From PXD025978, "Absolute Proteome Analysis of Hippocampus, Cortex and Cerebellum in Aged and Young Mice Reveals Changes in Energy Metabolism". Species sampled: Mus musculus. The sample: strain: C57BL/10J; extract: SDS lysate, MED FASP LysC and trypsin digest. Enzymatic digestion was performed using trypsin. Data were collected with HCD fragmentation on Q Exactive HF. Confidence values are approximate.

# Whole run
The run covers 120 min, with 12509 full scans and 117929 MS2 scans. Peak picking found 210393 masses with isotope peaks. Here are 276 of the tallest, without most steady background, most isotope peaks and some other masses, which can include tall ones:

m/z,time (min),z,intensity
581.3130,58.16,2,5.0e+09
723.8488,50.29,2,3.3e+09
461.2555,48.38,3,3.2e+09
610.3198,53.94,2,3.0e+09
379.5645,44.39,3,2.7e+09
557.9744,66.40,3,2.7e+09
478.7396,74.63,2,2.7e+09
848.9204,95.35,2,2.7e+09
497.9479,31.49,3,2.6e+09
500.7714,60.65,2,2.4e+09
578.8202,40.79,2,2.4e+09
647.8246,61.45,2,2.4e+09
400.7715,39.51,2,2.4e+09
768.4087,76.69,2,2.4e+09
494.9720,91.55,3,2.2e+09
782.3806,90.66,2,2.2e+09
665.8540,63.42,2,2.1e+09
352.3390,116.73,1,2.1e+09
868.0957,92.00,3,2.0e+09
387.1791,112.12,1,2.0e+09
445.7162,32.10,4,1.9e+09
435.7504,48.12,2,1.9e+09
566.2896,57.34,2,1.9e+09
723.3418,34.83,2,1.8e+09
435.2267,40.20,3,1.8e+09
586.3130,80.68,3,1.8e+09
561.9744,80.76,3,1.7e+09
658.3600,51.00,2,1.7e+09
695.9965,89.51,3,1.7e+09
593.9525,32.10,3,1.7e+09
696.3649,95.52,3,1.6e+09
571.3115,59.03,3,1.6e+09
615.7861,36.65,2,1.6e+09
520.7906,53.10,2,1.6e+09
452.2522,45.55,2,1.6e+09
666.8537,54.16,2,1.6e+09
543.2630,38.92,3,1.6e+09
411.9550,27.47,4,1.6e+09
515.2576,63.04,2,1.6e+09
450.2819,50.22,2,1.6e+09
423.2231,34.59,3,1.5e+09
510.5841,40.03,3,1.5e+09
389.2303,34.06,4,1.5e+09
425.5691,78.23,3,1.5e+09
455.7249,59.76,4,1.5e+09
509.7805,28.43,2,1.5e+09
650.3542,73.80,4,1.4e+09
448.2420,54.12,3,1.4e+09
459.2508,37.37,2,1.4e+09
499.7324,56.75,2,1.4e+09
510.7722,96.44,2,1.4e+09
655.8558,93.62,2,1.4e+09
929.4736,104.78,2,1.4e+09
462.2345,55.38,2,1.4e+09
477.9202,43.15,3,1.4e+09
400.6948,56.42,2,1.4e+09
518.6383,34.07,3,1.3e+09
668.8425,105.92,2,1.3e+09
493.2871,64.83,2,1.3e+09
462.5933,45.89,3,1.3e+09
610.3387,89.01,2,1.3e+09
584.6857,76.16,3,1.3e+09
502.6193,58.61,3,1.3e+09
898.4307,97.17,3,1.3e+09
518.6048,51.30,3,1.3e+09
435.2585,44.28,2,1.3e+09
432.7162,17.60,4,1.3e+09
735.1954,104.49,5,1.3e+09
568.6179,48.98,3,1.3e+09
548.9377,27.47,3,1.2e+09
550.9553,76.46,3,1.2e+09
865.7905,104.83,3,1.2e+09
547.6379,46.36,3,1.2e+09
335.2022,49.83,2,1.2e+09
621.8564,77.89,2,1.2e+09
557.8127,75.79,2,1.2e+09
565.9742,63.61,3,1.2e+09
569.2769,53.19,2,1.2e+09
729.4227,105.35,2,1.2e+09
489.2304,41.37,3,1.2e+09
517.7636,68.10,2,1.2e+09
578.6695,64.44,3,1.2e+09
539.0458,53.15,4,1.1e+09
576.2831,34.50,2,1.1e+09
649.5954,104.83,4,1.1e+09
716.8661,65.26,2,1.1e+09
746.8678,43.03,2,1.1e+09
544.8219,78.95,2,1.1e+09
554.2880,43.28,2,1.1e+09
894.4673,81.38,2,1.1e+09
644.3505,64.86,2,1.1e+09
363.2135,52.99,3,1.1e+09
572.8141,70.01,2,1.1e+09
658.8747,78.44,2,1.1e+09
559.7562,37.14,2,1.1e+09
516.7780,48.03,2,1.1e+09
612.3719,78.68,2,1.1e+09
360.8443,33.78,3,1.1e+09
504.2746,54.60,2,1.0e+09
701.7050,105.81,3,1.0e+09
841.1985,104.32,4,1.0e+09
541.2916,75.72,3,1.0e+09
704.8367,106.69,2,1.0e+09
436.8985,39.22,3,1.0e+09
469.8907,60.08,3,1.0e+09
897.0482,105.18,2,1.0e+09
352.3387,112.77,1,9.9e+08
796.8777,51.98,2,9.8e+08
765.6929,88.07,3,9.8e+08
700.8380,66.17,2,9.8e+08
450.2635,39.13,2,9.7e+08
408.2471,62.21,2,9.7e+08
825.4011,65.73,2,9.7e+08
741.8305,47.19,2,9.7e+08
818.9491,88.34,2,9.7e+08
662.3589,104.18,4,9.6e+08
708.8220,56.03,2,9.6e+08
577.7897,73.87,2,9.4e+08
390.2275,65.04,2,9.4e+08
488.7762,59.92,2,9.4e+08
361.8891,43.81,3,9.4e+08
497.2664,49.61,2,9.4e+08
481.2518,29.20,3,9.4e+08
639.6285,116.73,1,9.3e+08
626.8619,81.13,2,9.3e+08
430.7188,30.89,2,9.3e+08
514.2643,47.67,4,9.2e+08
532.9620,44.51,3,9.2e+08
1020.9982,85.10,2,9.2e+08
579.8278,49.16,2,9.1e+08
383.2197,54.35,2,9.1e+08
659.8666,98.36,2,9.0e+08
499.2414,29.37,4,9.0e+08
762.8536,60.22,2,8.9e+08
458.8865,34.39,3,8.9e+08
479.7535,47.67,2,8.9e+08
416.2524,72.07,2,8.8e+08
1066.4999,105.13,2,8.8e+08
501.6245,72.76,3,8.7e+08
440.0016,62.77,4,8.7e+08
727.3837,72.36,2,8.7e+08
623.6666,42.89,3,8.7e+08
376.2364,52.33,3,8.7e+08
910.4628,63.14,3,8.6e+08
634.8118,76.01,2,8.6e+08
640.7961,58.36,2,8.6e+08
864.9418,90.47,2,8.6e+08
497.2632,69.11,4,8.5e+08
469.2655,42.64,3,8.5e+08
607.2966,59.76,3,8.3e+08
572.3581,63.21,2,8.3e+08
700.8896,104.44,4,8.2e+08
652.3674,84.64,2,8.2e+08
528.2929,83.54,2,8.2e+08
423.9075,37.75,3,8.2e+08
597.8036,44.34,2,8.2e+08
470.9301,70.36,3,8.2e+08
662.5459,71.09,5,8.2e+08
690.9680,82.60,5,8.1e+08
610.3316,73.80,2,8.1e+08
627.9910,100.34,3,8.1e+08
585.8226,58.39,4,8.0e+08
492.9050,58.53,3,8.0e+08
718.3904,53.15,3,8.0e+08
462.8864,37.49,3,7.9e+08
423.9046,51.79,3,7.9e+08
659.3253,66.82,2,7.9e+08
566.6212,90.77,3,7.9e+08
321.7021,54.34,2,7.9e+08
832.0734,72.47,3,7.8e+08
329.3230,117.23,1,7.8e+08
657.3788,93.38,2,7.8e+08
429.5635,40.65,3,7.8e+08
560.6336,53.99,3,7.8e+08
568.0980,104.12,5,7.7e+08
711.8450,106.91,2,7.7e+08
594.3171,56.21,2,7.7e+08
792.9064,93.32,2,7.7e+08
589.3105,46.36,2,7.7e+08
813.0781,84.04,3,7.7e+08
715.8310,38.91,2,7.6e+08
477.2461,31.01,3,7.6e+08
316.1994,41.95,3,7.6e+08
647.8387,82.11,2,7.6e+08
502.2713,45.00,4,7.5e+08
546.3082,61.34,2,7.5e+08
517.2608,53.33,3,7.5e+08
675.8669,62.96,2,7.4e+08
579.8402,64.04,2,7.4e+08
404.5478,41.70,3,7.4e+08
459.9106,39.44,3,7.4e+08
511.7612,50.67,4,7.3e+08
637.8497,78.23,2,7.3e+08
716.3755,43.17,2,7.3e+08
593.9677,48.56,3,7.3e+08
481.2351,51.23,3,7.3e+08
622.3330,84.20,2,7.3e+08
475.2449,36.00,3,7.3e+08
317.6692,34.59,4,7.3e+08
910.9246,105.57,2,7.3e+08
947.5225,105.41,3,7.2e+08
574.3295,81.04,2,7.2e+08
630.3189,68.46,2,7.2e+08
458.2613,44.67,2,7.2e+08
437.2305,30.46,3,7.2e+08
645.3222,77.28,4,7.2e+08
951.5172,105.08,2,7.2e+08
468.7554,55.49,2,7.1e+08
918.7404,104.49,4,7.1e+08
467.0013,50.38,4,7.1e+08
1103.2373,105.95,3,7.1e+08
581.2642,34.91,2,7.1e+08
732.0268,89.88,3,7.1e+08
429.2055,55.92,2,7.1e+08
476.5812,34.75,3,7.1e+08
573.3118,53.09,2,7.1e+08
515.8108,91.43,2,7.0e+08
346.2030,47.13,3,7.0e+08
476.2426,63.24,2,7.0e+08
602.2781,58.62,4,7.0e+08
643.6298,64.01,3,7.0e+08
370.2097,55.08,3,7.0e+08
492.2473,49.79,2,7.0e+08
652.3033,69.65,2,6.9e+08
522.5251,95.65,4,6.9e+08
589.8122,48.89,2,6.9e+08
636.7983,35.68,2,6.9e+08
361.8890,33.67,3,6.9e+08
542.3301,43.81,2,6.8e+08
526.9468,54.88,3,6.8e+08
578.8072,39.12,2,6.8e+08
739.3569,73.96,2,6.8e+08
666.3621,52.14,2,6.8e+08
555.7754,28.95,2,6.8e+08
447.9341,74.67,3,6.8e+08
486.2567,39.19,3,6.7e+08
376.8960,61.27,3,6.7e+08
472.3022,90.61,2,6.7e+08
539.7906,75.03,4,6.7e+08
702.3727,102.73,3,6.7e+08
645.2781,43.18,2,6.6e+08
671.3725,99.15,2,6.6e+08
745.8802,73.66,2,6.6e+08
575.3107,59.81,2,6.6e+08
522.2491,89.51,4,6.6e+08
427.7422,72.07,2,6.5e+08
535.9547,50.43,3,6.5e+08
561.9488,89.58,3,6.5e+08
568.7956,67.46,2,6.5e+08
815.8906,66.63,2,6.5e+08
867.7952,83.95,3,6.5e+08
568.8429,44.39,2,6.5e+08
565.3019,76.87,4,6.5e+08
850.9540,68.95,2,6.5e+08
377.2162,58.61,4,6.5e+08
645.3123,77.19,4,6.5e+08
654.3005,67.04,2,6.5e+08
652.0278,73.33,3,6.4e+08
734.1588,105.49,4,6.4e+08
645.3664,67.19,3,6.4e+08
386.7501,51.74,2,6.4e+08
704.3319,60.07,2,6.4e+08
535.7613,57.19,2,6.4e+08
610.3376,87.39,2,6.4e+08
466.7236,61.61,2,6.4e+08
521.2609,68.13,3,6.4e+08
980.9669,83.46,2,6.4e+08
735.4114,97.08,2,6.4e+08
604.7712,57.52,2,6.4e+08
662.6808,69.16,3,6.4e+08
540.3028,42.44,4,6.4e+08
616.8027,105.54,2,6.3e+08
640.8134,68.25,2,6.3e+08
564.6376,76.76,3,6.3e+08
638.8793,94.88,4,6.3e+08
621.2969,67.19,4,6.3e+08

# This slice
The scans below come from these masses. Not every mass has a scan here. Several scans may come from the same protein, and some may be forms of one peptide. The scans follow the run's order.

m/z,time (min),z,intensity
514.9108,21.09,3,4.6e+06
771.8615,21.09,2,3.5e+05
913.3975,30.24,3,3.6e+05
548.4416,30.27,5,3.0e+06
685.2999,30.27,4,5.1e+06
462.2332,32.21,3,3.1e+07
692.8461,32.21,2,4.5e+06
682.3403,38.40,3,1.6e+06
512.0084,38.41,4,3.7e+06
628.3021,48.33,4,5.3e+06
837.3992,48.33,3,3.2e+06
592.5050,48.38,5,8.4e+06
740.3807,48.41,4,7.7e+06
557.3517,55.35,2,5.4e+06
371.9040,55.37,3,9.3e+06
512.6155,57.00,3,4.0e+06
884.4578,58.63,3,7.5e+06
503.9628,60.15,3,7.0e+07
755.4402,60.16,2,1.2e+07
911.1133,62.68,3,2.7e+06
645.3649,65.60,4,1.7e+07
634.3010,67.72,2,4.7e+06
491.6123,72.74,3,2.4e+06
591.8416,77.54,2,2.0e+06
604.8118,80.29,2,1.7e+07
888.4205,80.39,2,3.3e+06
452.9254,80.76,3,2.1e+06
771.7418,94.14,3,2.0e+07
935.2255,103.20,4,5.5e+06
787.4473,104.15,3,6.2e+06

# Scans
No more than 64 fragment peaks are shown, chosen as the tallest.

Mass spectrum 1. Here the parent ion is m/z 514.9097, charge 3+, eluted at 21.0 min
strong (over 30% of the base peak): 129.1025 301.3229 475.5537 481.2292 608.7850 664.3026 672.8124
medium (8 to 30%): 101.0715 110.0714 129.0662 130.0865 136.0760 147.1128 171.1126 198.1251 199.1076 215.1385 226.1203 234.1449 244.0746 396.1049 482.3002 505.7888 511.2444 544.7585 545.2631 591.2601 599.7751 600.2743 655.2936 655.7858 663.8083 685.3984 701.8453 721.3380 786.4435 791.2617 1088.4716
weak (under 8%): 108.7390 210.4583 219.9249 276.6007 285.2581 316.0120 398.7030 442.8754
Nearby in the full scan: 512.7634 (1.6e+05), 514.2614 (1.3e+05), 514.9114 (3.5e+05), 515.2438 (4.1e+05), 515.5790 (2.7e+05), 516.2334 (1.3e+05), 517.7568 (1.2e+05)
Peaks accounted for:
m/z 147.11: y1 +K
m/z 234.14: y2 +S
m/z 398.70: y6 2+
m/z 544.76: y8 2+ +YE
m/z 608.79: y9 2+ +Q
m/z 672.81: y10 2+ +Q
m/z 721.34: y11 2+ +P
m/z 481.23: y11 3+
m/z 199.11: b2 +TP
m/z 655.29: b10 2+
m/z 129.10: y1-H2O
m/z 130.09: y1-NH3
m/z 599.78: y9-H2O 2+
m/z 663.81: y10-H2O 2+
m/z 664.30: y10-NH3 2+
m/z 600.27: b5-H2O
m/z 171.11: a2
m/z 101.07: immonium Q
m/z 136.08: immonium Y
m/z 545.26: y8 2+ isotope
Candidate: TPQQYEREYNSK (99%)

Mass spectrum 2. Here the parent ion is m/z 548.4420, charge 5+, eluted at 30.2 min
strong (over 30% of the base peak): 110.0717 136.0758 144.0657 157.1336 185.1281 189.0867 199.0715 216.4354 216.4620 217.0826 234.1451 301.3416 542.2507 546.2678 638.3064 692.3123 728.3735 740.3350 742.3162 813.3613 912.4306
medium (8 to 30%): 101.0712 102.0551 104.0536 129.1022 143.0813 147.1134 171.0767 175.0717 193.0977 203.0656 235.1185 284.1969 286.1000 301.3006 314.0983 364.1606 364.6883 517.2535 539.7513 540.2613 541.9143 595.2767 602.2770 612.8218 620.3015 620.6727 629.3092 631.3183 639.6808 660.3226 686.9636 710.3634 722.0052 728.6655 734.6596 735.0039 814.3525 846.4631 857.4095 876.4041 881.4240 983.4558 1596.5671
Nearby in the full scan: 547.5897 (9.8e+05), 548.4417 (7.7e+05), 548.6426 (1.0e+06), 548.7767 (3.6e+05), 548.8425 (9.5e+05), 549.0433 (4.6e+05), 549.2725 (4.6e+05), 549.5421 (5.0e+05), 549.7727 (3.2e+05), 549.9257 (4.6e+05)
Peaks accounted for:
m/z 147.11: y1 +K
m/z 234.15: y2 +S
m/z 631.32: y5 +PYH
m/z 728.37: y6 +P
m/z 364.69: y6 2+
m/z 857.41: y7 +E
m/z 546.27: y9 2+ +PH
m/z 638.31: y11 2+ +PS
m/z 692.31: y18 3+
m/z 740.34: y20 3+ +GS
m/z 217.08: b2 +DT
m/z 129.10: y1-H2O
m/z 710.36: y6-H2O
m/z 629.31: y11-H2O 2+
m/z 199.07: b2-H2O
m/z 314.10: b3-H2O
m/z 189.09: a2
m/z 364.16: internal-PHE
m/z 101.07: immonium Q
m/z 102.06: immonium E
m/z 104.05: immonium M
m/z 110.07: immonium H
m/z 136.08: immonium Y
Candidate: DTDSTGSPDRDGMQPSPHEPPYHSK (90%)

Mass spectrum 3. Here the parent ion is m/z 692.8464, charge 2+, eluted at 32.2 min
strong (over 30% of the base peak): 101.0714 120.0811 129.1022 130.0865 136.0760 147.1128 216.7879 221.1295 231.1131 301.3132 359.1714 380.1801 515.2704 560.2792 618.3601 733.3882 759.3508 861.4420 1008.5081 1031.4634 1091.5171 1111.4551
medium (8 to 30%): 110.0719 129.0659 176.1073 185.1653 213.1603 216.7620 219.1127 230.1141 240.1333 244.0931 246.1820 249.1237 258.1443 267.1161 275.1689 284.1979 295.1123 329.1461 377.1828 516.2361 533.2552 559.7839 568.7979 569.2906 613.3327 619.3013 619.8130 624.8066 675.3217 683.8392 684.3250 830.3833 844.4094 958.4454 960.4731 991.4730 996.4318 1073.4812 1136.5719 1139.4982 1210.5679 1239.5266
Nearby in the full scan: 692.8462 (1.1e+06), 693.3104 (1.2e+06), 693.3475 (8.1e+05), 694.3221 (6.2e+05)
Peaks accounted for:
m/z 147.11: y1 +K
m/z 246.18: y2 +V
m/z 618.36: y5 +SRE
m/z 733.39: y6 +D
m/z 861.44: y7 +Q
m/z 1008.51: y8 +F
m/z 1136.57: y9 +Q
m/z 568.80: y9 2+
m/z 249.12: b2 +FT
m/z 377.18: b3 +Q
m/z 1139.50: b9
m/z 129.10: y1-H2O
m/z 130.09: y1-NH3
m/z 844.41: y7-NH3
m/z 991.47: y8-NH3
m/z 559.78: y9-H2O 2+
m/z 560.28: y9-NH3 2+
m/z 231.11: b2-H2O
m/z 359.17: b3-H2O
m/z 221.13: a2
m/z 683.84: precursor-H2O 2+
m/z 684.33: precursor-NH3 2+
m/z 101.07: immonium Q
m/z 120.08: immonium F
Candidate: FTQFQDSREVK (99%)
Another precursor seems to contribute: AGEASAESTGAADGAAPEEGEAK, charge 3, m/z 692.64; its peaks: b2 129.07, b4 329.15, y5 533.26, y7 759.35, y10 958.45, y11 1073.48

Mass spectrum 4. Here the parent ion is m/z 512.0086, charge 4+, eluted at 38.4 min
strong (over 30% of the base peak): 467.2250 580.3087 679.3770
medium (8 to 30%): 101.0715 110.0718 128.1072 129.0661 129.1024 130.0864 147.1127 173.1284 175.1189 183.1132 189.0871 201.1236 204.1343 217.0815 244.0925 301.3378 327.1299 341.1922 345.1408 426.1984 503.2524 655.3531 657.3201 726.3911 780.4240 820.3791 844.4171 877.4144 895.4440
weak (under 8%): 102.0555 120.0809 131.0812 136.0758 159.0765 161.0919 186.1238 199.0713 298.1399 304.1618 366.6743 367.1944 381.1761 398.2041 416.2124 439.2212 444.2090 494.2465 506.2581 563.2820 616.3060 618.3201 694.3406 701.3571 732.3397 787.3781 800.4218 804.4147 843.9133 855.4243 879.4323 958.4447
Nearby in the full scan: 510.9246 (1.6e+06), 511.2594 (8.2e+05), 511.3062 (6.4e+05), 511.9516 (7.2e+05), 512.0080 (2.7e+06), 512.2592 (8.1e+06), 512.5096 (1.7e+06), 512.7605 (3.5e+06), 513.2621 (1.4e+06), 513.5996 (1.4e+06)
Peaks accounted for:
m/z 147.11: y1 +K
m/z 204.13: y2 +G
m/z 341.19: y3 +H
m/z 655.35: y6 +SNI
m/z 726.39: y7 +A
m/z 855.42: y8 +E
m/z 958.44: y9 +C
m/z 444.21: y13 3+
m/z 787.38: y15 2+ +SR
m/z 843.91: y16 2+ +L
m/z 879.43: y17 2+ +A
m/z 201.12: b2 +VT
m/z 129.10: y1-H2O
m/z 130.09: y1-NH3
m/z 186.12: y2-H2O
m/z 183.11: b2-H2O
m/z 173.13: a2
m/z 102.06: immonium E
m/z 110.07: immonium H
m/z 844.42: y16 2+ isotope
Candidate: VTSALSREGVSCEASNIHGK (99%)

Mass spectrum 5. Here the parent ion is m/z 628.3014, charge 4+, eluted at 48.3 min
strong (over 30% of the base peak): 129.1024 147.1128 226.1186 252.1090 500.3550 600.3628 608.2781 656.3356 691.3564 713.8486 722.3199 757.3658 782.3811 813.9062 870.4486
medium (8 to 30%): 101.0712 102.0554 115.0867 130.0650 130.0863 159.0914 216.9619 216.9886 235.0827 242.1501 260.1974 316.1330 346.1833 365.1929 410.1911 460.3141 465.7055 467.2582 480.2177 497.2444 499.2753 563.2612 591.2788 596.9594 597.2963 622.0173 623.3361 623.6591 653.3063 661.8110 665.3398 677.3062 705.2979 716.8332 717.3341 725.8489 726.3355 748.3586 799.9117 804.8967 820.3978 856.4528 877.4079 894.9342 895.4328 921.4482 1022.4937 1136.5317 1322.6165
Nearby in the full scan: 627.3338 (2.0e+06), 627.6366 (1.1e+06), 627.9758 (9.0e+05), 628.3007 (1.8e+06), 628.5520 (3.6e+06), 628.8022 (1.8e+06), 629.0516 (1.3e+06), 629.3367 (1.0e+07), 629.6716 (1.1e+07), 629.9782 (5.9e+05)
Peaks accounted for:
m/z 147.11: y1 +K
m/z 691.36: y6
m/z 346.18: y6 2+
m/z 820.40: y7 +E
m/z 921.45: y8 +T
m/z 1022.49: y9 +T
m/z 1136.53: y10 +N
m/z 1322.62: y11 +W
m/z 661.81: y11 2+
m/z 725.85: y12 2+ +Q
m/z 782.38: y13 2+ +L
m/z 894.93: y15 2+ +PQ
m/z 596.96: y15 3+
m/z 252.11: b2 +NH
m/z 365.19: b3 +L
m/z 480.22: b4 +D
m/z 608.28: b5 +Q
m/z 722.32: b6 +N
m/z 410.19: b7 2+ +P
m/z 129.10: y1-H2O
m/z 130.09: y1-NH3
m/z 716.83: y12-H2O 2+
m/z 717.33: y12-NH3 2+
m/z 235.08: b2-NH3
m/z 705.30: b6-NH3
m/z 465.71: b8-NH3 2+
m/z 226.12: internal-PQ
m/z 242.15: internal-QL
m/z 467.26: internal-PQLQ
m/z 101.07: immonium Q
m/z 102.06: immonium E
m/z 159.09: immonium W
m/z 597.30: y15 3+ isotope
m/z 895.43: y15 2+ isotope
Candidate: NHLDQNPQLQWNTTEPSRTCK (99%)

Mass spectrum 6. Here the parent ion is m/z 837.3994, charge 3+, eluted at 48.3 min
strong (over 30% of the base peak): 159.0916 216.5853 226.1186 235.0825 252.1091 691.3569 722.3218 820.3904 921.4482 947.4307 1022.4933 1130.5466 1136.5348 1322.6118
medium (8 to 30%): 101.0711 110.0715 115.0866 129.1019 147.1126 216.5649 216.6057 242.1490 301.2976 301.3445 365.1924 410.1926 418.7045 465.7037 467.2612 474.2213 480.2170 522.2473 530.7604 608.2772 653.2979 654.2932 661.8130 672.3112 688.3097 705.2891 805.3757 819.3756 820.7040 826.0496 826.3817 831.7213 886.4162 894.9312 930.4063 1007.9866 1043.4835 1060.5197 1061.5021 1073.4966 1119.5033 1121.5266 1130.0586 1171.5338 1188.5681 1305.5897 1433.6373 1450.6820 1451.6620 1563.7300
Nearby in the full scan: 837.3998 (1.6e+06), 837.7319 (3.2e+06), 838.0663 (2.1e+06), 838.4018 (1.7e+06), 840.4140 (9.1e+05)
Same neutral mass as scan 5, at another charge and at about the same time. Shared peaks include that scan's y6, y7, y8, y9, y10, y11, y11 2+ and y15 2+.
Peaks accounted for:
m/z 147.11: y1 +K
m/z 691.36: y6
m/z 820.39: y7 +E
m/z 921.45: y8 +T
m/z 1022.49: y9 +T
m/z 1136.53: y10 +N
m/z 1322.61: y11 +W
m/z 661.81: y11 2+
m/z 1450.68: y12 +Q
m/z 1563.73: y13 +L
m/z 894.93: y15 2+ +PQ
m/z 1073.50: y18 2+ +DQN
m/z 1130.06: y19 2+ +L
m/z 252.11: b2 +NH
m/z 365.19: b3 +L
m/z 480.22: b4 +D
m/z 608.28: b5 +Q
m/z 722.32: b6 +N
m/z 819.38: b7 +P
m/z 410.19: b7 2+
m/z 947.43: b8 +Q
m/z 474.22: b8 2+
m/z 1060.52: b9 +L
m/z 530.76: b9 2+
m/z 1188.57: b10 +Q
m/z 129.10: y1-H2O
m/z 1119.50: y10-NH3
m/z 1305.59: y11-NH3
m/z 653.30: y11-NH3 2+
m/z 1433.64: y12-NH3
m/z 886.42: y15-NH3 2+
m/z 1121.53: y19-NH3 2+
m/z 235.08: b2-NH3
m/z 705.29: b6-NH3
m/z 930.41: b8-NH3
m/z 465.70: b8-NH3 2+
m/z 1043.48: b9-NH3
m/z 522.25: b9-NH3 2+
m/z 1171.53: b10-NH3
m/z 831.72: precursor-NH3 3+
m/z 226.12: internal-PQ
m/z 242.15: internal-QL
m/z 467.26: internal-PQLQ
m/z 101.07: immonium Q
m/z 110.07: immonium H
m/z 159.09: immonium W
Candidate: NHLDQNPQLQWNTTEPSRTCK (99%)

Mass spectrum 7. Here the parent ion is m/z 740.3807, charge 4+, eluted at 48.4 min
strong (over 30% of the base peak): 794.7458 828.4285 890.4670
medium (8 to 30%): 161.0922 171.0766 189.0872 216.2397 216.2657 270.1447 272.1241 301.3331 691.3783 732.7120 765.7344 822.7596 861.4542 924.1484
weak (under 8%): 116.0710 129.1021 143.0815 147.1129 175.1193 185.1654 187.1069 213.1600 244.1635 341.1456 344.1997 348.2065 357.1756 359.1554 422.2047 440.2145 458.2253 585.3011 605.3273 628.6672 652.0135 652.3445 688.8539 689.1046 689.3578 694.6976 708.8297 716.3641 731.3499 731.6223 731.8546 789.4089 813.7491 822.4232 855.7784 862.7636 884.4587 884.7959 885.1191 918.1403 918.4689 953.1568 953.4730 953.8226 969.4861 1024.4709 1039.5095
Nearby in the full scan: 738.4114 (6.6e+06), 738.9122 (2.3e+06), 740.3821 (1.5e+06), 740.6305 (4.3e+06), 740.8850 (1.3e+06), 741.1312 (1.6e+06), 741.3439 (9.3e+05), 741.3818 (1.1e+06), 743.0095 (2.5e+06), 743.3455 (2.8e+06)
Peaks accounted for:
m/z 175.12: y1 +R
m/z 348.21: y5 2+
m/z 605.33: y10 2+
m/z 652.01: y17 3+
m/z 694.70: y18 3+ +Q
m/z 732.71: y19 3+ +N
m/z 765.73: y20 3+ +V
m/z 794.75: y21 3+ +S
m/z 828.43: y22 3+ +T
m/z 861.45: y23 3+ +V
m/z 890.47: y24 3+ +S
m/z 924.15: y25 3+ +T
m/z 953.16: y26 3+ +S
m/z 189.09: b2 +TS
m/z 171.08: b2-H2O
m/z 272.12: b3-H2O
m/z 359.16: b4-H2O
m/z 458.23: b5-H2O
m/z 161.09: a2
m/z 187.11: internal-SV
m/z 652.34: y17 3+ isotope
Candidate: TSTSVTSVNQASTSRLEGLQSENHRLR (99%)

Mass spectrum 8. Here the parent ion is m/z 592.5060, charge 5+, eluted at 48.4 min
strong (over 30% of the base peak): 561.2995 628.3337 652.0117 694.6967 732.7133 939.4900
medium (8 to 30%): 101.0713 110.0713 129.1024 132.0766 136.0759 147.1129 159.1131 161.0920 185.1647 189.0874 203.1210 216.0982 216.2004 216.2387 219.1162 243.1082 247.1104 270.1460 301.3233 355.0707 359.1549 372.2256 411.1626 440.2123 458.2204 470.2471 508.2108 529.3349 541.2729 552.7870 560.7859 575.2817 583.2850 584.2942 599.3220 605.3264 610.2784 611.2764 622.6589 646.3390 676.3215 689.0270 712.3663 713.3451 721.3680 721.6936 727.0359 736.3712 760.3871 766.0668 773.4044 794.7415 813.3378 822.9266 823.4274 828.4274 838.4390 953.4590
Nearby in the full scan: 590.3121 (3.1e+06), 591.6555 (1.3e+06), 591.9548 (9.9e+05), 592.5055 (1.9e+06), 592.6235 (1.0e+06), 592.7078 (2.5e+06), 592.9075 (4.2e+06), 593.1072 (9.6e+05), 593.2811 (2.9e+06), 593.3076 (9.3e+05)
The same neutral mass as scan 7, in a different charge state and at about the same time. The peaks in common include scan 7's b2, y10 2+, y17 3+, y18 3+, y19 3+, y21 3+ and y22 3+.
Peaks accounted for:
m/z 605.33: y10 2+
m/z 599.32: y15 3+
m/z 628.33: y16 3+ +S
m/z 652.01: y17 3+ +A
m/z 694.70: y18 3+ +Q
m/z 732.71: y19 3+ +N
m/z 794.74: y21 3+ +SV
m/z 828.43: y22 3+ +T
m/z 189.09: b2 +TS
m/z 359.15: b4-H2O
m/z 458.22: b5-H2O
m/z 161.09: a2
m/z 101.07: immonium Q
m/z 110.07: immonium H
Candidate: TSTSVTSVNQASTSRLEGLQSENHRLR (90%)

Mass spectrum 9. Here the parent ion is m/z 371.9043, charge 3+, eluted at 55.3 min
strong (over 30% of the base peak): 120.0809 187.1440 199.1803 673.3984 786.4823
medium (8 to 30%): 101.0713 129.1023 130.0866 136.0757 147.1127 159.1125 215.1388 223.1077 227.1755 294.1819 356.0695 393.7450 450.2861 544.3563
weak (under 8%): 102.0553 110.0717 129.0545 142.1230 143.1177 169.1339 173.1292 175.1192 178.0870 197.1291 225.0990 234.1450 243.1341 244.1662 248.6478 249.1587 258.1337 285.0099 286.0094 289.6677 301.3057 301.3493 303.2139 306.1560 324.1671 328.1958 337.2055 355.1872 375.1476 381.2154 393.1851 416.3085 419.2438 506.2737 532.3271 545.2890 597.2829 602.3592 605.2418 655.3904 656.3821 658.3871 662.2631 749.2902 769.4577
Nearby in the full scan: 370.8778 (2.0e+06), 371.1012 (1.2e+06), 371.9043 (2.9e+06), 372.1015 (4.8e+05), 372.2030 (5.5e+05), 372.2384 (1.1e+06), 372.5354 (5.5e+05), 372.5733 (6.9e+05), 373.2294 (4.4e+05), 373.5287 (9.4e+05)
Peaks accounted for:
m/z 147.11: y1 +K
m/z 303.21: y2 +R
m/z 544.36: y4 +QL
m/z 673.40: y5 +E
m/z 337.21: y5 2+
m/z 786.48: y6 +L
m/z 393.75: y6 2+
m/z 450.29: y7 2+ +I
m/z 215.14: b2 +TI
m/z 129.10: y1-H2O
m/z 130.09: y1-NH3
m/z 655.39: y5-H2O
m/z 328.20: y5-H2O 2+
m/z 769.46: y6-NH3
m/z 197.13: b2-H2O
m/z 187.14: a2
m/z 199.18: internal-II-CO
m/z 227.18: internal-II
m/z 243.13: internal-LE
m/z 101.07: immonium Q
m/z 102.06: immonium E
Candidate: TIILEQLRK (99%)

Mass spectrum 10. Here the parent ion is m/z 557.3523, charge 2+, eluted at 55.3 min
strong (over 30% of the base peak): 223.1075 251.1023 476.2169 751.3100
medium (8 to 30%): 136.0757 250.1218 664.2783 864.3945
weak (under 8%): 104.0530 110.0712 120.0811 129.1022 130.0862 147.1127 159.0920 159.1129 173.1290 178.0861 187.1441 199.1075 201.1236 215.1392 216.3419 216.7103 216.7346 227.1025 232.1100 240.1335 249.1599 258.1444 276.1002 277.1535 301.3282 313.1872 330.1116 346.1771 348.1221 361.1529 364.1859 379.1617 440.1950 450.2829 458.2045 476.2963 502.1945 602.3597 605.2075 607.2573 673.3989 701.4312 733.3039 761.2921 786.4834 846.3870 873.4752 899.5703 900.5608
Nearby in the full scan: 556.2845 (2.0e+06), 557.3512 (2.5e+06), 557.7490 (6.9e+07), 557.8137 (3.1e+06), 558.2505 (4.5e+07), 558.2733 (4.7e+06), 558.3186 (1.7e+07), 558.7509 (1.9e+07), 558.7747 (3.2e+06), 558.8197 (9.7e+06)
Same neutral mass as scan 9, in a different charge state and at about the same time. Shared peaks include that scan's b2, y1, y5, y6 and y7 2+.
Peaks accounted for:
m/z 147.11: y1 +K
m/z 673.40: y5
m/z 786.48: y6 +L
m/z 899.57: y7 +I
m/z 450.28: y7 2+
m/z 215.14: b2 +TI
m/z 129.10: y1-H2O
m/z 130.09: y1-NH3
m/z 187.14: a2
Candidate: TIILEQLRK (90%)

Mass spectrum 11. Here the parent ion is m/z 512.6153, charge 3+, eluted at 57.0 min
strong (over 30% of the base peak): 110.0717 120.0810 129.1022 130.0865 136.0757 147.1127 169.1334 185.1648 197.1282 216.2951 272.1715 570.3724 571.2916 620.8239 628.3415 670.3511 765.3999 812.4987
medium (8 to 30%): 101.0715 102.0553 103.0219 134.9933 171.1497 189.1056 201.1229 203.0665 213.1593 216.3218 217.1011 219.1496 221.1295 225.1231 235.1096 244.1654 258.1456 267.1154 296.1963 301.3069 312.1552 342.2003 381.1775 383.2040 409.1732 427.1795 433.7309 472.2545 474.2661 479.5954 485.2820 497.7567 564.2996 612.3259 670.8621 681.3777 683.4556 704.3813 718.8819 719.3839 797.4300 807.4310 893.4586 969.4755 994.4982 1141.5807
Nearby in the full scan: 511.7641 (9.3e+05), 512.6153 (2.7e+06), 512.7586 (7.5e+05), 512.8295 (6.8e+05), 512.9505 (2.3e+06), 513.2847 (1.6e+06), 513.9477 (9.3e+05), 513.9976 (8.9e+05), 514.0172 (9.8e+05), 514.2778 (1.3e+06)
Peaks accounted for:
m/z 272.17: y2 +PR
m/z 472.25: y4 +AE
m/z 628.34: y6 +GV
m/z 765.40: y7 +H
m/z 383.20: y7 2+
m/z 893.46: y8 +Q
m/z 994.50: y9 +T
m/z 497.76: y9 2+
m/z 1141.58: y10 +F
m/z 571.29: y10 2+
m/z 620.82: y11 2+ +V
m/z 718.88: y13 2+ +PV
m/z 479.60: y13 3+
m/z 197.13: b2 +VP
m/z 296.20: b3 +V
m/z 169.13: a2
m/z 101.07: immonium Q
m/z 102.06: immonium E
m/z 110.07: immonium H
m/z 120.08: immonium F
m/z 719.38: y13 2+ isotope
Candidate: VPVVFTQHGVAEPR (99%)

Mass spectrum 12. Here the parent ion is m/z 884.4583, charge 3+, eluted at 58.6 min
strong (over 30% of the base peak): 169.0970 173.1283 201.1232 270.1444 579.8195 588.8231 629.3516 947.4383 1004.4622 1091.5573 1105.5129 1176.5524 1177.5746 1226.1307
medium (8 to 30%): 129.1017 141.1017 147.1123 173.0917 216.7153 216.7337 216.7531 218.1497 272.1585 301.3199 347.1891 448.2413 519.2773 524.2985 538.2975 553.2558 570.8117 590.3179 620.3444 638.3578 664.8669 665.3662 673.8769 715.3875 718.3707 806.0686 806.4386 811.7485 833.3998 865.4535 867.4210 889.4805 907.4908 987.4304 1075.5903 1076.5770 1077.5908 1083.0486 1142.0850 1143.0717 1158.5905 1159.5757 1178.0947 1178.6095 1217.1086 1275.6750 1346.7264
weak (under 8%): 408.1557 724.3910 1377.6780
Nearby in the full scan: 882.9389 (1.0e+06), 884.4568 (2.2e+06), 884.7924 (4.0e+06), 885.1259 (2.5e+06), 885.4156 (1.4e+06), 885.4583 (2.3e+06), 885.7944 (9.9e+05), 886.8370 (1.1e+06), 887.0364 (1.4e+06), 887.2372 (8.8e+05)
Peaks accounted for:
m/z 147.11: y1 +K
m/z 218.15: y2 +A
m/z 347.19: y3 +E
m/z 448.24: y4 +T
m/z 519.28: y5 +A
m/z 590.32: y6 +A
m/z 718.37: y7 +Q
m/z 833.40: y8 +D
m/z 947.44: y9 +N
m/z 1004.46: y10 +G
m/z 1105.51: y11 +T
m/z 553.26: y11 2+
m/z 1176.55: y12 +A
m/z 1091.56: y22 2+
m/z 1142.09: y23 2+ +T
m/z 1226.13: y25 2+ +PA
m/z 1275.68: y26 2+ +V
m/z 201.12: b2 +TV
m/z 638.36: b13 2+
m/z 129.10: y1-H2O
m/z 987.43: y10-NH3
m/z 1083.05: y22-NH3 2+
m/z 1217.11: y25-H2O 2+
m/z 629.35: b13-H2O 2+
m/z 173.13: a2
m/z 141.10: internal-PA-CO
m/z 169.10: internal-PA
m/z 173.09: internal-AT
m/z 270.14: internal-PAT
m/z 272.16: internal-TVA
Candidate: TVPATPPRTGSPLTVATGNDQAATEAK (98%)

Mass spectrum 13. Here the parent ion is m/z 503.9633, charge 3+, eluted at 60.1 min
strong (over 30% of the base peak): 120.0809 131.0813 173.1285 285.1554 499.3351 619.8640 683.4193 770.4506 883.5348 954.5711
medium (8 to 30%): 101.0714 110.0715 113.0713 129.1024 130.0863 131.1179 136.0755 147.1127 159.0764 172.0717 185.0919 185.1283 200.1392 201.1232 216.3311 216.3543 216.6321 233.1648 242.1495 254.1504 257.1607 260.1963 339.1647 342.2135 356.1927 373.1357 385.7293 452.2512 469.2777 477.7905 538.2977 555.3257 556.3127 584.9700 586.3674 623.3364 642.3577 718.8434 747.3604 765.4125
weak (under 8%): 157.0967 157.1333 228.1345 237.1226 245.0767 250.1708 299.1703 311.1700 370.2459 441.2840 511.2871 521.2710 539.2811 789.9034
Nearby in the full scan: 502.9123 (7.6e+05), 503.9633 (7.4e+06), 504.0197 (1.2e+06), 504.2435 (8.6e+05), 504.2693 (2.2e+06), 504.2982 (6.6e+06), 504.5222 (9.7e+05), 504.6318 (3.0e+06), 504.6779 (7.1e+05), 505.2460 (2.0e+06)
Peaks accounted for:
m/z 147.11: y1 +K
m/z 499.34: y4 +PVR
m/z 250.17: y4 2+
m/z 586.37: y5 +S
m/z 683.42: y6 +P
m/z 342.21: y6 2+
m/z 770.45: y7 +S
m/z 385.73: y7 2+
m/z 883.53: y8 +L
m/z 954.57: y9 +A
m/z 477.79: y9 2+
m/z 619.86: y12 2+ +GNI
m/z 159.08: b2 +AS
m/z 556.31: b6
m/z 129.10: y1-H2O
m/z 130.09: y1-NH3
m/z 469.28: y9-NH3 2+
m/z 254.15: b3-H2O
m/z 311.17: b4-H2O
m/z 538.30: b6-H2O
m/z 539.28: b6-NH3
m/z 131.08: a2
m/z 157.10: internal-SP-CO
m/z 157.13: internal-IA-CO
m/z 172.07: internal-GN
m/z 173.13: internal-SI-CO
m/z 185.09: internal-SP
m/z 185.13: internal-IA
m/z 200.14: internal-NI-CO
m/z 201.12: internal-SI
m/z 228.13: internal-NI
m/z 285.16: internal-IGN
m/z 299.17: internal-NIA
m/z 356.19: internal-GNIA
Candidate: ASIGNIALSPSPVRK (99%)

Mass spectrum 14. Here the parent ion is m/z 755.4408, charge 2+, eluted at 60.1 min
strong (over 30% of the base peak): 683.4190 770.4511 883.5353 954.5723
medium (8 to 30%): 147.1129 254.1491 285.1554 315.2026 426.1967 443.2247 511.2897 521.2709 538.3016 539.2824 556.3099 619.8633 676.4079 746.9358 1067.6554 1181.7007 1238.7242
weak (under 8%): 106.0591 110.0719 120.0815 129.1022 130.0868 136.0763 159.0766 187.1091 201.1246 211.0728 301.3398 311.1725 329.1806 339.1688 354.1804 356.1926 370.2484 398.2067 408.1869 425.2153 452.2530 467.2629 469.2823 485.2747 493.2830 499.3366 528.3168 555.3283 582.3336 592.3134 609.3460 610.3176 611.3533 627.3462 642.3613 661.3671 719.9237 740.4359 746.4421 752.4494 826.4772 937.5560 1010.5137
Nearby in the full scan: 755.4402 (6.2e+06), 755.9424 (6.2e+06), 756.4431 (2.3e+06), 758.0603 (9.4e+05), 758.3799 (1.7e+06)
The same neutral mass as scan 13, in a different charge state and at about the same time. Recurring here: that scan's b6, y1, y4, y6, y7, y8, y9 and y12 2+.
Peaks accounted for:
m/z 147.11: y1 +K
m/z 499.34: y4 +PVR
m/z 683.42: y6 +PS
m/z 770.45: y7 +S
m/z 883.54: y8 +L
m/z 954.57: y9 +A
m/z 1067.66: y10 +I
m/z 1181.70: y11 +N
m/z 1238.72: y12 +G
m/z 619.86: y12 2+
m/z 676.41: y13 2+ +I
m/z 719.92: y14 2+ +S
m/z 159.08: b2 +AS
m/z 329.18: b4 +IG
m/z 443.22: b5 +N
m/z 556.31: b6 +I
m/z 627.35: b7 +A
m/z 740.44: b8 +L
m/z 129.10: y1-H2O
m/z 130.09: y1-NH3
m/z 937.56: y9-NH3
m/z 469.28: y9-NH3 2+
m/z 611.35: y12-NH3 2+
m/z 254.15: b3-H2O
m/z 311.17: b4-H2O
m/z 425.22: b5-H2O
m/z 426.20: b5-NH3
m/z 538.30: b6-H2O
m/z 539.28: b6-NH3
m/z 610.32: b7-NH3
m/z 528.32: a6
m/z 746.44: precursor-H2O 2+
m/z 201.12: internal-SI
m/z 285.16: internal-IGN
m/z 356.19: internal-GNIA
Candidate: ASIGNIALSPSPVRK (99%)

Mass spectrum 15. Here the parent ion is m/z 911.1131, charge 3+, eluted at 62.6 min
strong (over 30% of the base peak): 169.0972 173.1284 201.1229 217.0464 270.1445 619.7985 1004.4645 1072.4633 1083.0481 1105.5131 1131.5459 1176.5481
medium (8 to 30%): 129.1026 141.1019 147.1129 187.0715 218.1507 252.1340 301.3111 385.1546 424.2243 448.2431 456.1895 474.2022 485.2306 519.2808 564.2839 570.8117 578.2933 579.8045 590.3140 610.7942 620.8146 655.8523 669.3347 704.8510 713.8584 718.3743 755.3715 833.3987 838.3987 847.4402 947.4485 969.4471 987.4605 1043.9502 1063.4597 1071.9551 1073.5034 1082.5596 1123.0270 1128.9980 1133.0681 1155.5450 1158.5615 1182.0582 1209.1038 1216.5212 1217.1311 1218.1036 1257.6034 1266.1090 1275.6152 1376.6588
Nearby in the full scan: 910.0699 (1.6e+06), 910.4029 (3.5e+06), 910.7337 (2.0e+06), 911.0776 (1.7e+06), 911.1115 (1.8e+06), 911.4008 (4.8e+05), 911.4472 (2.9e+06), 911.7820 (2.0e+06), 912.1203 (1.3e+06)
Against scan 12, this peptide measures about 79.96 Da heavier. The peaks in common include that scan's y5, y6, y7, y8, y9, y10, y11 and y12. Shifted by that mass, divided by the ion's charge: that scan's y22 2+ to 1131.55, y23 2+ to 1182.06, y25 2+ to 1266.11.
Peaks accounted for:
m/z 147.11: y1 +K
m/z 218.15: y2 +A
m/z 448.24: y4 +TE
m/z 519.28: y5 +A
m/z 590.31: y6 +A
m/z 718.37: y7 +Q
m/z 833.40: y8 +D
m/z 947.45: y9 +N
m/z 1004.46: y10 +G
m/z 1105.51: y11 +T
m/z 1176.55: y12 +A
m/z 1275.62: y13 +V
m/z 1376.66: y14 +T
m/z 1131.55: y22 2+
m/z 1182.06: y23 2+ +T
m/z 1266.11: y25 2+ +PA
m/z 201.12: b2 +TV
m/z 1257.60: b25 2+
m/z 129.10: y1-H2O
m/z 1082.56: y22-H3PO4 2+
m/z 1123.03: y22-NH3 2+
m/z 1133.07: y23-H3PO4 2+
m/z 1217.13: y25-H3PO4 2+
m/z 669.33: b13-H2O 2+
m/z 173.13: a2
m/z 141.10: internal-PA-CO
m/z 169.10: internal-PA
m/z 252.13: internal-PAT-H2O
m/z 270.14: internal-PAT
Candidate: TVPATPPRTGS[+79.9663]PLTVATGNDQAATEAK (90%)

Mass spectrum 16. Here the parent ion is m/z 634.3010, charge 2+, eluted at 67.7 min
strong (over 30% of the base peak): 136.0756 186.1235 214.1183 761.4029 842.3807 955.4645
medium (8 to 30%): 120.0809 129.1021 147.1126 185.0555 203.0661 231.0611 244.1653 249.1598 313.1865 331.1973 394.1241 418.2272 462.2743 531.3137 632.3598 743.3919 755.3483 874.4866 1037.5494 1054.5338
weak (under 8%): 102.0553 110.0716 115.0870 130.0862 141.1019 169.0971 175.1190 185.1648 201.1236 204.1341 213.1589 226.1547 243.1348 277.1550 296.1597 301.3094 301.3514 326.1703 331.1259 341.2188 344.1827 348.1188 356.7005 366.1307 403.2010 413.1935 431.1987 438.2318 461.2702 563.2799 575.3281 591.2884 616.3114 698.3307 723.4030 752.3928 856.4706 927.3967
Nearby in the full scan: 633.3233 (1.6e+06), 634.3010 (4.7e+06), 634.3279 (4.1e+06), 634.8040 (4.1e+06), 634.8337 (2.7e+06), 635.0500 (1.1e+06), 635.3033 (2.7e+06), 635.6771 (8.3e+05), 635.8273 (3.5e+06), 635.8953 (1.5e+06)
Peaks accounted for:
m/z 147.11: y1 +K
m/z 244.17: y2 +P
m/z 331.20: y3 +S
m/z 418.23: y4 +S
m/z 531.31: y5 +L
m/z 632.36: y6 +T
m/z 761.40: y7 +E
m/z 874.49: y8 +L
m/z 1037.55: y9 +Y
m/z 231.06: b2 +DD
m/z 394.12: b3 +Y
m/z 129.10: y1-H2O
m/z 130.09: y1-NH3
m/z 226.15: y2-H2O
m/z 313.19: y3-H2O
m/z 743.39: y7-H2O
m/z 856.47: y8-H2O
m/z 203.07: a2
m/z 366.13: a3
m/z 201.12: internal-LS
m/z 243.13: internal-LE
m/z 249.16: internal-YL-CO
m/z 277.16: internal-YL
m/z 326.17: internal-LET-H2O
m/z 344.18: internal-LET
m/z 102.06: immonium E
m/z 136.08: immonium Y
Candidate: DDYLETLSSPK (90%)
Another precursor seems to contribute: NVVLSGGSTMFR, charge 2, m/z 634.33; its peaks: y1 175.12, b2 214.12, y6 698.33, y7 755.35, y8 842.38, y9 955.46, y10 1054.53

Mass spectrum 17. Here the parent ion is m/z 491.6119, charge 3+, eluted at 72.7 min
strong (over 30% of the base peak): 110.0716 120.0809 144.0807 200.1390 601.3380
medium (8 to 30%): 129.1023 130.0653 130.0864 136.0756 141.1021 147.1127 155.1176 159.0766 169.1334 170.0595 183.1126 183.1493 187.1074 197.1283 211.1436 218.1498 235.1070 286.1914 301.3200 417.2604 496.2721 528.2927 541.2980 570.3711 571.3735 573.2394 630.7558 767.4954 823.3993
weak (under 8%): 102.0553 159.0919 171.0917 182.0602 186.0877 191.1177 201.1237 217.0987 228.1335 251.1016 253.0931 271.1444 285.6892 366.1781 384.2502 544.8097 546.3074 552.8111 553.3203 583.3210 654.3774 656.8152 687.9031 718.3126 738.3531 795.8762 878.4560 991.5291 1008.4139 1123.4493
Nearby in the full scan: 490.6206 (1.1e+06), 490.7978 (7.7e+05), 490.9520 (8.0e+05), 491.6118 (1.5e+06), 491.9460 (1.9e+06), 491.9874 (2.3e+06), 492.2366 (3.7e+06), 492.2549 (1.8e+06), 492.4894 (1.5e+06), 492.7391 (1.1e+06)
Peaks accounted for:
m/z 147.11: y1 +K
m/z 218.15: y2 +A
m/z 878.46: y7
m/z 991.53: y8 +I
m/z 496.27: y8 2+
m/z 552.81: y9 2+ +L
m/z 601.34: y10 2+ +P
m/z 159.08: b2 +TG
m/z 129.10: y1-H2O
m/z 130.09: y1-NH3
m/z 200.14: y2-H2O
m/z 201.12: y2-NH3
m/z 417.26: internal-IFR
m/z 120.08: immonium F
Candidate: TGLPLIFRQDNAK (99%)

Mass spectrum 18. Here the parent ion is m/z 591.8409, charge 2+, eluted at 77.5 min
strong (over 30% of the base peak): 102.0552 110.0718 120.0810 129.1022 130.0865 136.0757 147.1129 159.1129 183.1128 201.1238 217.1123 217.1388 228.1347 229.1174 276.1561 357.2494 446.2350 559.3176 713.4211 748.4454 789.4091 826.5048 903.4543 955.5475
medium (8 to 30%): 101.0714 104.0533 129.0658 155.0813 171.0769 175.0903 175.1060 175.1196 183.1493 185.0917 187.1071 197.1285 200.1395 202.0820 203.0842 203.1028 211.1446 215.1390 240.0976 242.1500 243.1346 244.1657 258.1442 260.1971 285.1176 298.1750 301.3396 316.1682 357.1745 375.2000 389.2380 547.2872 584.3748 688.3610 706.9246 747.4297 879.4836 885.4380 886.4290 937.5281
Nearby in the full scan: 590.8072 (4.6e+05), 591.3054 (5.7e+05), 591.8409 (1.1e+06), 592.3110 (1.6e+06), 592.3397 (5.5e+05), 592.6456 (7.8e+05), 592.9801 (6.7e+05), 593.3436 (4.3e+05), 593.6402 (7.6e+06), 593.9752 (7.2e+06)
Peaks accounted for:
m/z 147.11: y1 +K
m/z 260.20: y2 +L
m/z 357.25: y3 +P
m/z 584.37: y5 +NL
m/z 713.42: y6 +E
m/z 826.50: y7 +L
m/z 955.55: y8 +E
m/z 129.07: b2 +GA
m/z 228.13: b3 +V
m/z 357.17: b4 +E
m/z 129.10: y1-H2O
m/z 130.09: y1-NH3
m/z 937.53: y8-H2O
m/z 101.07: a2
m/z 200.14: a3
m/z 102.06: immonium E
Candidate: GAVELENLPLK (99%)

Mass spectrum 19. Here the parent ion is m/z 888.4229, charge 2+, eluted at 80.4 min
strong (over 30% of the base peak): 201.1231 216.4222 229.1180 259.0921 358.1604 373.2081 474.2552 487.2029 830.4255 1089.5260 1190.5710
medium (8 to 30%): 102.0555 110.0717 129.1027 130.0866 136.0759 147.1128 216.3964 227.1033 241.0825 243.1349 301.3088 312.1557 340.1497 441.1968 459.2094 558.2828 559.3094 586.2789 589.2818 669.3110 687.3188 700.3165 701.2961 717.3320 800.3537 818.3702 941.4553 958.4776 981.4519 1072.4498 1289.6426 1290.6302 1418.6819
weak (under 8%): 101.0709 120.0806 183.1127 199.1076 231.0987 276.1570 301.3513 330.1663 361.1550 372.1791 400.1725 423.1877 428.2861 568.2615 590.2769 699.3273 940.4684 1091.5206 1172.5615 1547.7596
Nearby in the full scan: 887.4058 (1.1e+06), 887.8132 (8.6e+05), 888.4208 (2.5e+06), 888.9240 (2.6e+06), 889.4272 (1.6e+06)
Peaks accounted for:
m/z 147.11: y1 +K
m/z 276.16: y2 +E
m/z 373.21: y3 +P
m/z 474.26: y4 +T
m/z 589.28: y5 +D
m/z 830.43: y7 +LQ
m/z 958.48: y8 +Q
m/z 1089.53: y9 +M
m/z 1190.57: y10 +T
m/z 1289.64: y11 +V
m/z 1418.68: y12 +E
m/z 229.12: b2 +DL
m/z 358.16: b3 +E
m/z 487.20: b4 +E
m/z 687.32: b6 +VT
m/z 129.10: y1-H2O
m/z 130.09: y1-NH3
m/z 699.33: y6-H2O
m/z 700.32: y6-NH3
m/z 940.47: y8-H2O
m/z 941.46: y8-NH3
m/z 1172.56: y10-H2O
m/z 340.15: b3-H2O
m/z 568.26: b5-H2O
m/z 669.31: b6-H2O
m/z 800.35: b7-H2O
m/z 201.12: a2
m/z 330.17: a3
m/z 459.21: a4
m/z 199.11: internal-TP
m/z 227.10: internal-PE
m/z 231.10: internal-EE-CO
m/z 241.08: internal-EE-H2O
m/z 243.13: internal-LE
m/z 259.09: internal-EE
m/z 361.16: internal-TMQ
m/z 372.18: internal-LEE
m/z 101.07: immonium Q
m/z 102.06: immonium E
Candidate: DLEEVTMQLQDTPEK (99%)

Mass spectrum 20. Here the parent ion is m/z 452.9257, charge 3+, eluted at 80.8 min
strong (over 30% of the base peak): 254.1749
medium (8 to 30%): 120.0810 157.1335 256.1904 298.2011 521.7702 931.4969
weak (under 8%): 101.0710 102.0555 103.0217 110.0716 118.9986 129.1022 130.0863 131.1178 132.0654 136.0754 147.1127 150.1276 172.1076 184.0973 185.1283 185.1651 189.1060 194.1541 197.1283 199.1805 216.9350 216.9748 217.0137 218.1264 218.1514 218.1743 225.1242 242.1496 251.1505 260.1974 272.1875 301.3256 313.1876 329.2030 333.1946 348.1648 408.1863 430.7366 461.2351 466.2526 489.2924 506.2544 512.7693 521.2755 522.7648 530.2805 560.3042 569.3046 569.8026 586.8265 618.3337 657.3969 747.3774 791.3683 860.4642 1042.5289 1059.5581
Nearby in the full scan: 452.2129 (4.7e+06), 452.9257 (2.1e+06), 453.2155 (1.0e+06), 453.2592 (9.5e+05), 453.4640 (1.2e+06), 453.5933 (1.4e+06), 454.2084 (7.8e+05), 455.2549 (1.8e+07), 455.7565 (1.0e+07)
Peaks accounted for:
m/z 147.11: y1 +K
m/z 333.19: y2 +W
m/z 489.29: y3 +R
m/z 618.33: y4 +E
m/z 747.38: y5 +E
m/z 860.46: y6 +L
m/z 430.74: y6 2+
m/z 931.50: y7 +A
m/z 466.25: y7 2+
m/z 1059.56: y8 +Q
m/z 530.28: y8 2+
m/z 586.83: y9 2+ +L
m/z 185.13: b2 +AL
m/z 129.10: y1-H2O
m/z 130.09: y1-NH3
m/z 1042.53: y8-NH3
m/z 521.28: y8-H2O 2+
m/z 521.77: y8-NH3 2+
m/z 157.13: a2
m/z 313.19: internal-LQA
m/z 101.07: immonium Q
m/z 102.06: immonium E
Candidate: ALLQALEERWK (99%)

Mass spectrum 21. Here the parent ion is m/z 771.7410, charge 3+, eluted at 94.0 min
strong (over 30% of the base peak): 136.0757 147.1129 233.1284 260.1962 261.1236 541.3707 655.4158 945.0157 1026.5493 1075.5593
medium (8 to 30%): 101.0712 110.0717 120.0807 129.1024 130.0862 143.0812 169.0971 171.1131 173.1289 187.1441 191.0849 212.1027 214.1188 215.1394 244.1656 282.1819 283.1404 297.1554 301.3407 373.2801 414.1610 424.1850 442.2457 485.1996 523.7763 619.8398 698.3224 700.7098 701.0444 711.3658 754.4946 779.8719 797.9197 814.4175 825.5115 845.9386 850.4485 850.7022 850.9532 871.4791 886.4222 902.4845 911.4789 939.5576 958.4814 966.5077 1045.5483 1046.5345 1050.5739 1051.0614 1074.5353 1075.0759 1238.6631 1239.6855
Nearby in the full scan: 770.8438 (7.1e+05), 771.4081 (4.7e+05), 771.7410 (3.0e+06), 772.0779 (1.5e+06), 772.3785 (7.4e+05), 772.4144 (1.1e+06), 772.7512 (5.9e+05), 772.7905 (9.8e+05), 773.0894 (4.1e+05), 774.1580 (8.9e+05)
Peaks accounted for:
m/z 147.11: y1 +K
m/z 260.20: y2 +L
m/z 373.28: y3 +I
m/z 187.14: y3 2+
m/z 541.37: y5 +PA
m/z 655.42: y6 +N
m/z 825.51: y8 +AV
m/z 939.56: y9 +N
m/z 1238.66: y12 +PSD
m/z 619.84: y12 2+
m/z 871.48: y16 2+
m/z 945.02: y17 2+ +F
m/z 1026.55: y18 2+ +Y
m/z 1075.08: y19 2+ +P
m/z 261.12: b2 +YP
m/z 424.19: b3 +Y
m/z 1074.54: b8
m/z 779.87: b13 2+
m/z 886.42: b15 2+ +VN
m/z 129.10: y1-H2O
m/z 130.09: y1-NH3
m/z 233.13: a2
m/z 169.10: internal-PA
m/z 171.11: internal-AV
m/z 212.10: internal-NP
m/z 214.12: internal-VN
m/z 282.18: internal-PAI
m/z 283.14: internal-NPA
m/z 414.16: internal-PSDN
m/z 485.20: internal-PSDNA
m/z 120.08: immonium F
m/z 136.08: immonium Y
Candidate: YPYFFRTVPSDNAVNPAILK selected as M+1 (99%)

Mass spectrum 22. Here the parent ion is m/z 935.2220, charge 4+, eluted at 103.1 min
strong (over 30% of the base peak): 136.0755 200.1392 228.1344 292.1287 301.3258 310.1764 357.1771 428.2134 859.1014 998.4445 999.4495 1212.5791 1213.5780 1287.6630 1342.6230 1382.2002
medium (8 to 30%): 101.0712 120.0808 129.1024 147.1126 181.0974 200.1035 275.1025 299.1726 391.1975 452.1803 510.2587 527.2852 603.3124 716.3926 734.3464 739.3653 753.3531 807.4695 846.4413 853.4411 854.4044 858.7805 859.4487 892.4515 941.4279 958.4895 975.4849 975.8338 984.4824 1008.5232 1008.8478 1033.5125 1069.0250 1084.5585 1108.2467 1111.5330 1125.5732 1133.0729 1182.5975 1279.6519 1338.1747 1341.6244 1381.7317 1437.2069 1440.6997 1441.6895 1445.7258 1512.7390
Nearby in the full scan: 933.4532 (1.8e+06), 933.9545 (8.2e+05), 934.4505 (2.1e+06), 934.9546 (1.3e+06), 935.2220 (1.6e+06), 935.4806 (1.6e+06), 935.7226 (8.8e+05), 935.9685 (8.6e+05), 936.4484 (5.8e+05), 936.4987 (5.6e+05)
Peaks accounted for:
m/z 147.11: y1 +K
m/z 310.18: y2 +Y
m/z 807.47: y6
m/z 1033.51: y17 2+
m/z 1069.03: y18 2+ +A
m/z 1125.57: y19 2+ +L
m/z 1182.60: y20 2+ +N
m/z 1287.66: y22 2+ +PL
m/z 858.78: y22 3+
m/z 1338.17: y23 2+ +T
m/z 892.45: y23 3+
m/z 1445.73: y25 2+ +QS
m/z 292.13: b2 +YQ
m/z 391.20: b3 +V
m/z 734.35: b7
m/z 975.48: b9 +IQ
m/z 129.10: y1-H2O
m/z 1437.21: y25-NH3 2+
m/z 275.10: b2-NH3
m/z 299.17: internal-QGI
m/z 357.18: internal-PAST
m/z 101.07: immonium Q
m/z 136.08: immonium Y
Candidate: YQVSAQGIQSTPLNLAVNWRCEPASTDLRIDYK selected as M+1 (85%) or anything else (15%)

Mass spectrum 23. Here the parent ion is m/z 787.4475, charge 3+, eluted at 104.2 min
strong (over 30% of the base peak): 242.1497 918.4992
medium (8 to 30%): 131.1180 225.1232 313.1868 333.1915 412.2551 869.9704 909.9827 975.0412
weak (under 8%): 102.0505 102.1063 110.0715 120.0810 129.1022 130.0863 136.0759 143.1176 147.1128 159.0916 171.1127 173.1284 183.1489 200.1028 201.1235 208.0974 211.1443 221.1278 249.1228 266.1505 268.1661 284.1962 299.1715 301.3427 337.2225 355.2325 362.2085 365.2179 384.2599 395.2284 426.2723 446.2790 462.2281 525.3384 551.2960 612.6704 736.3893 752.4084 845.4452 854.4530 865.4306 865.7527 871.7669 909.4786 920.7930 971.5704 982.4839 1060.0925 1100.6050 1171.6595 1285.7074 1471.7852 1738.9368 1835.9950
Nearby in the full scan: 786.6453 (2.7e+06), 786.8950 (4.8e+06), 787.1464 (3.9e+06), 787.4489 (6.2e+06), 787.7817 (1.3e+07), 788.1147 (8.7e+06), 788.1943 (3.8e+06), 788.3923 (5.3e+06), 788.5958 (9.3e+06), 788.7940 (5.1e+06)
Peaks accounted for:
m/z 147.11: y1 +K
m/z 333.19: y2 +W
m/z 446.28: y3 +L
m/z 971.57: y7
m/z 1171.66: y9 +AE
m/z 1285.71: y10 +N
m/z 1471.79: y11 +W
m/z 736.39: y11 2+
m/z 1738.94: y14 +PAV
m/z 869.97: y14 2+
m/z 1836.00: y15 +P
m/z 918.50: y15 2+
m/z 975.04: y16 2+ +L
m/z 1060.09: y18 2+ +AV
m/z 242.15: b2 +LQ
m/z 313.19: b3 +A
m/z 412.26: b4 +V
m/z 525.34: b5 +L
m/z 129.10: y1-H2O
m/z 130.09: y1-NH3
m/z 909.98: y15-NH3 2+
m/z 225.12: b2-NH3
m/z 395.23: b4-NH3
m/z 384.26: a4
m/z 143.12: internal-AV-CO
m/z 171.11: internal-AV
m/z 183.15: internal-LP-CO
m/z 200.10: internal-QA
m/z 211.14: internal-LP
m/z 266.15: internal-PPA
m/z 268.17: internal-PAV
m/z 284.20: internal-AVL
m/z 299.17: internal-QAV
m/z 365.22: internal-PPAV
m/z 551.30: internal-PPAVW
m/z 159.09: immonium W
Candidate: LQAVLPPAVWNAEQQRILWK (99%)

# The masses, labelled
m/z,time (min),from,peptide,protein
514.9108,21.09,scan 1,TPQQYEREYNSK,Gabbr2
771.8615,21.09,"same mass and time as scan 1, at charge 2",TPQQYEREYNSK,Gabbr2
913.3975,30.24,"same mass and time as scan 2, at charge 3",DTDSTGSPDRDGMQPSPHEPPYHSK,Sgip1
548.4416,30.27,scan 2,DTDSTGSPDRDGMQPSPHEPPYHSK,Sgip1
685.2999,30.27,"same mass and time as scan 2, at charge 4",DTDSTGSPDRDGMQPSPHEPPYHSK,Sgip1
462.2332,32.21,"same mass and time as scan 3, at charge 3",FTQFQDSREVK,Gabbr2
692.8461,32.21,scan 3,FTQFQDSREVK,Gabbr2
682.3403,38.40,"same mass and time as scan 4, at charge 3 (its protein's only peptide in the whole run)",VTSALSREGVSCEASNIHGK,Bcam (rests on one peptide)
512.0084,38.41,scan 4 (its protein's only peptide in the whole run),VTSALSREGVSCEASNIHGK,Bcam (rests on one peptide)
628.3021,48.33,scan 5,NHLDQNPQLQWNTTEPSRTCK,Gabbr2
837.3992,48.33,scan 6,NHLDQNPQLQWNTTEPSRTCK,Gabbr2
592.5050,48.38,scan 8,TSTSVTSVNQASTSRLEGLQSENHRLR,Gabbr2
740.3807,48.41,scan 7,TSTSVTSVNQASTSRLEGLQSENHRLR,Gabbr2
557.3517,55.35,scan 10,TIILEQLRK,Gabbr2
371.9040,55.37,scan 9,TIILEQLRK,Gabbr2
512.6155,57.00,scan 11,VPVVFTQHGVAEPR,Vps13d
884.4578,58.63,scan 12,TVPATPPRTGSPLTVATGNDQAATEAK,Sgip1
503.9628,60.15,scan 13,ASIGNIALSPSPVRK,Sgip1
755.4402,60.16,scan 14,ASIGNIALSPSPVRK,Sgip1
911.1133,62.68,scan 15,TVPATPPRTGS[+79.9663]PLTVATGNDQAATEAK,Sgip1
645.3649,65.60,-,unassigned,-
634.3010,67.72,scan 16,DDYLETLSSPK,Sgip1
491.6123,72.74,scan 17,TGLPLIFRQDNAK,Vps13d
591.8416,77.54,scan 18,GAVELENLPLK,Vps13d
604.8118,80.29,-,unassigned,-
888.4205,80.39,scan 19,DLEEVTMQLQDTPEK,Gabbr2
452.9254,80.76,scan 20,ALLQALEERWK,Vps13d
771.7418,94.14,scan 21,YPYFFRTVPSDNAVNPAILK selected as M+1,Gabbr2
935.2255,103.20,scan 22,YQVSAQGIQSTPLNLAVNWRCEPASTDLRIDYK selected as M+1,Sgip1
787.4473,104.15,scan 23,LQAVLPPAVWNAEQQRILWK,Sgip1

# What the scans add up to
- Scans 1, 3, 5, 6, 7, 8, 9, 10, 19 and 21: 7 peptides of Gamma-aminobutyric acid type B receptor subunit 2 (Gabbr2, Q80T41). These scans cover residues 168-187, 333-344, 427-437, 467-475, 772-798, 807-821 and 855-875 of its 940 residues.
- Scans 2, 12, 13, 14, 15, 16, 22 and 23: 6 peptides of SH3-containing GRB2-like protein 3-interacting protein 1 (Sgip1, Q8VD37). These scans cover residues 21-45, 141-155, 255-281, 390-400, 654-686 and 714-733 of its 806 residues.
- Scans 11, 17, 18 and 20: 4 peptides of Vacuolar protein sorting 13D (Vps13d, B1ART2). These scans cover residues 33-43, 112-122, 3291-3303 and 3526-3539 of its 4390 residues.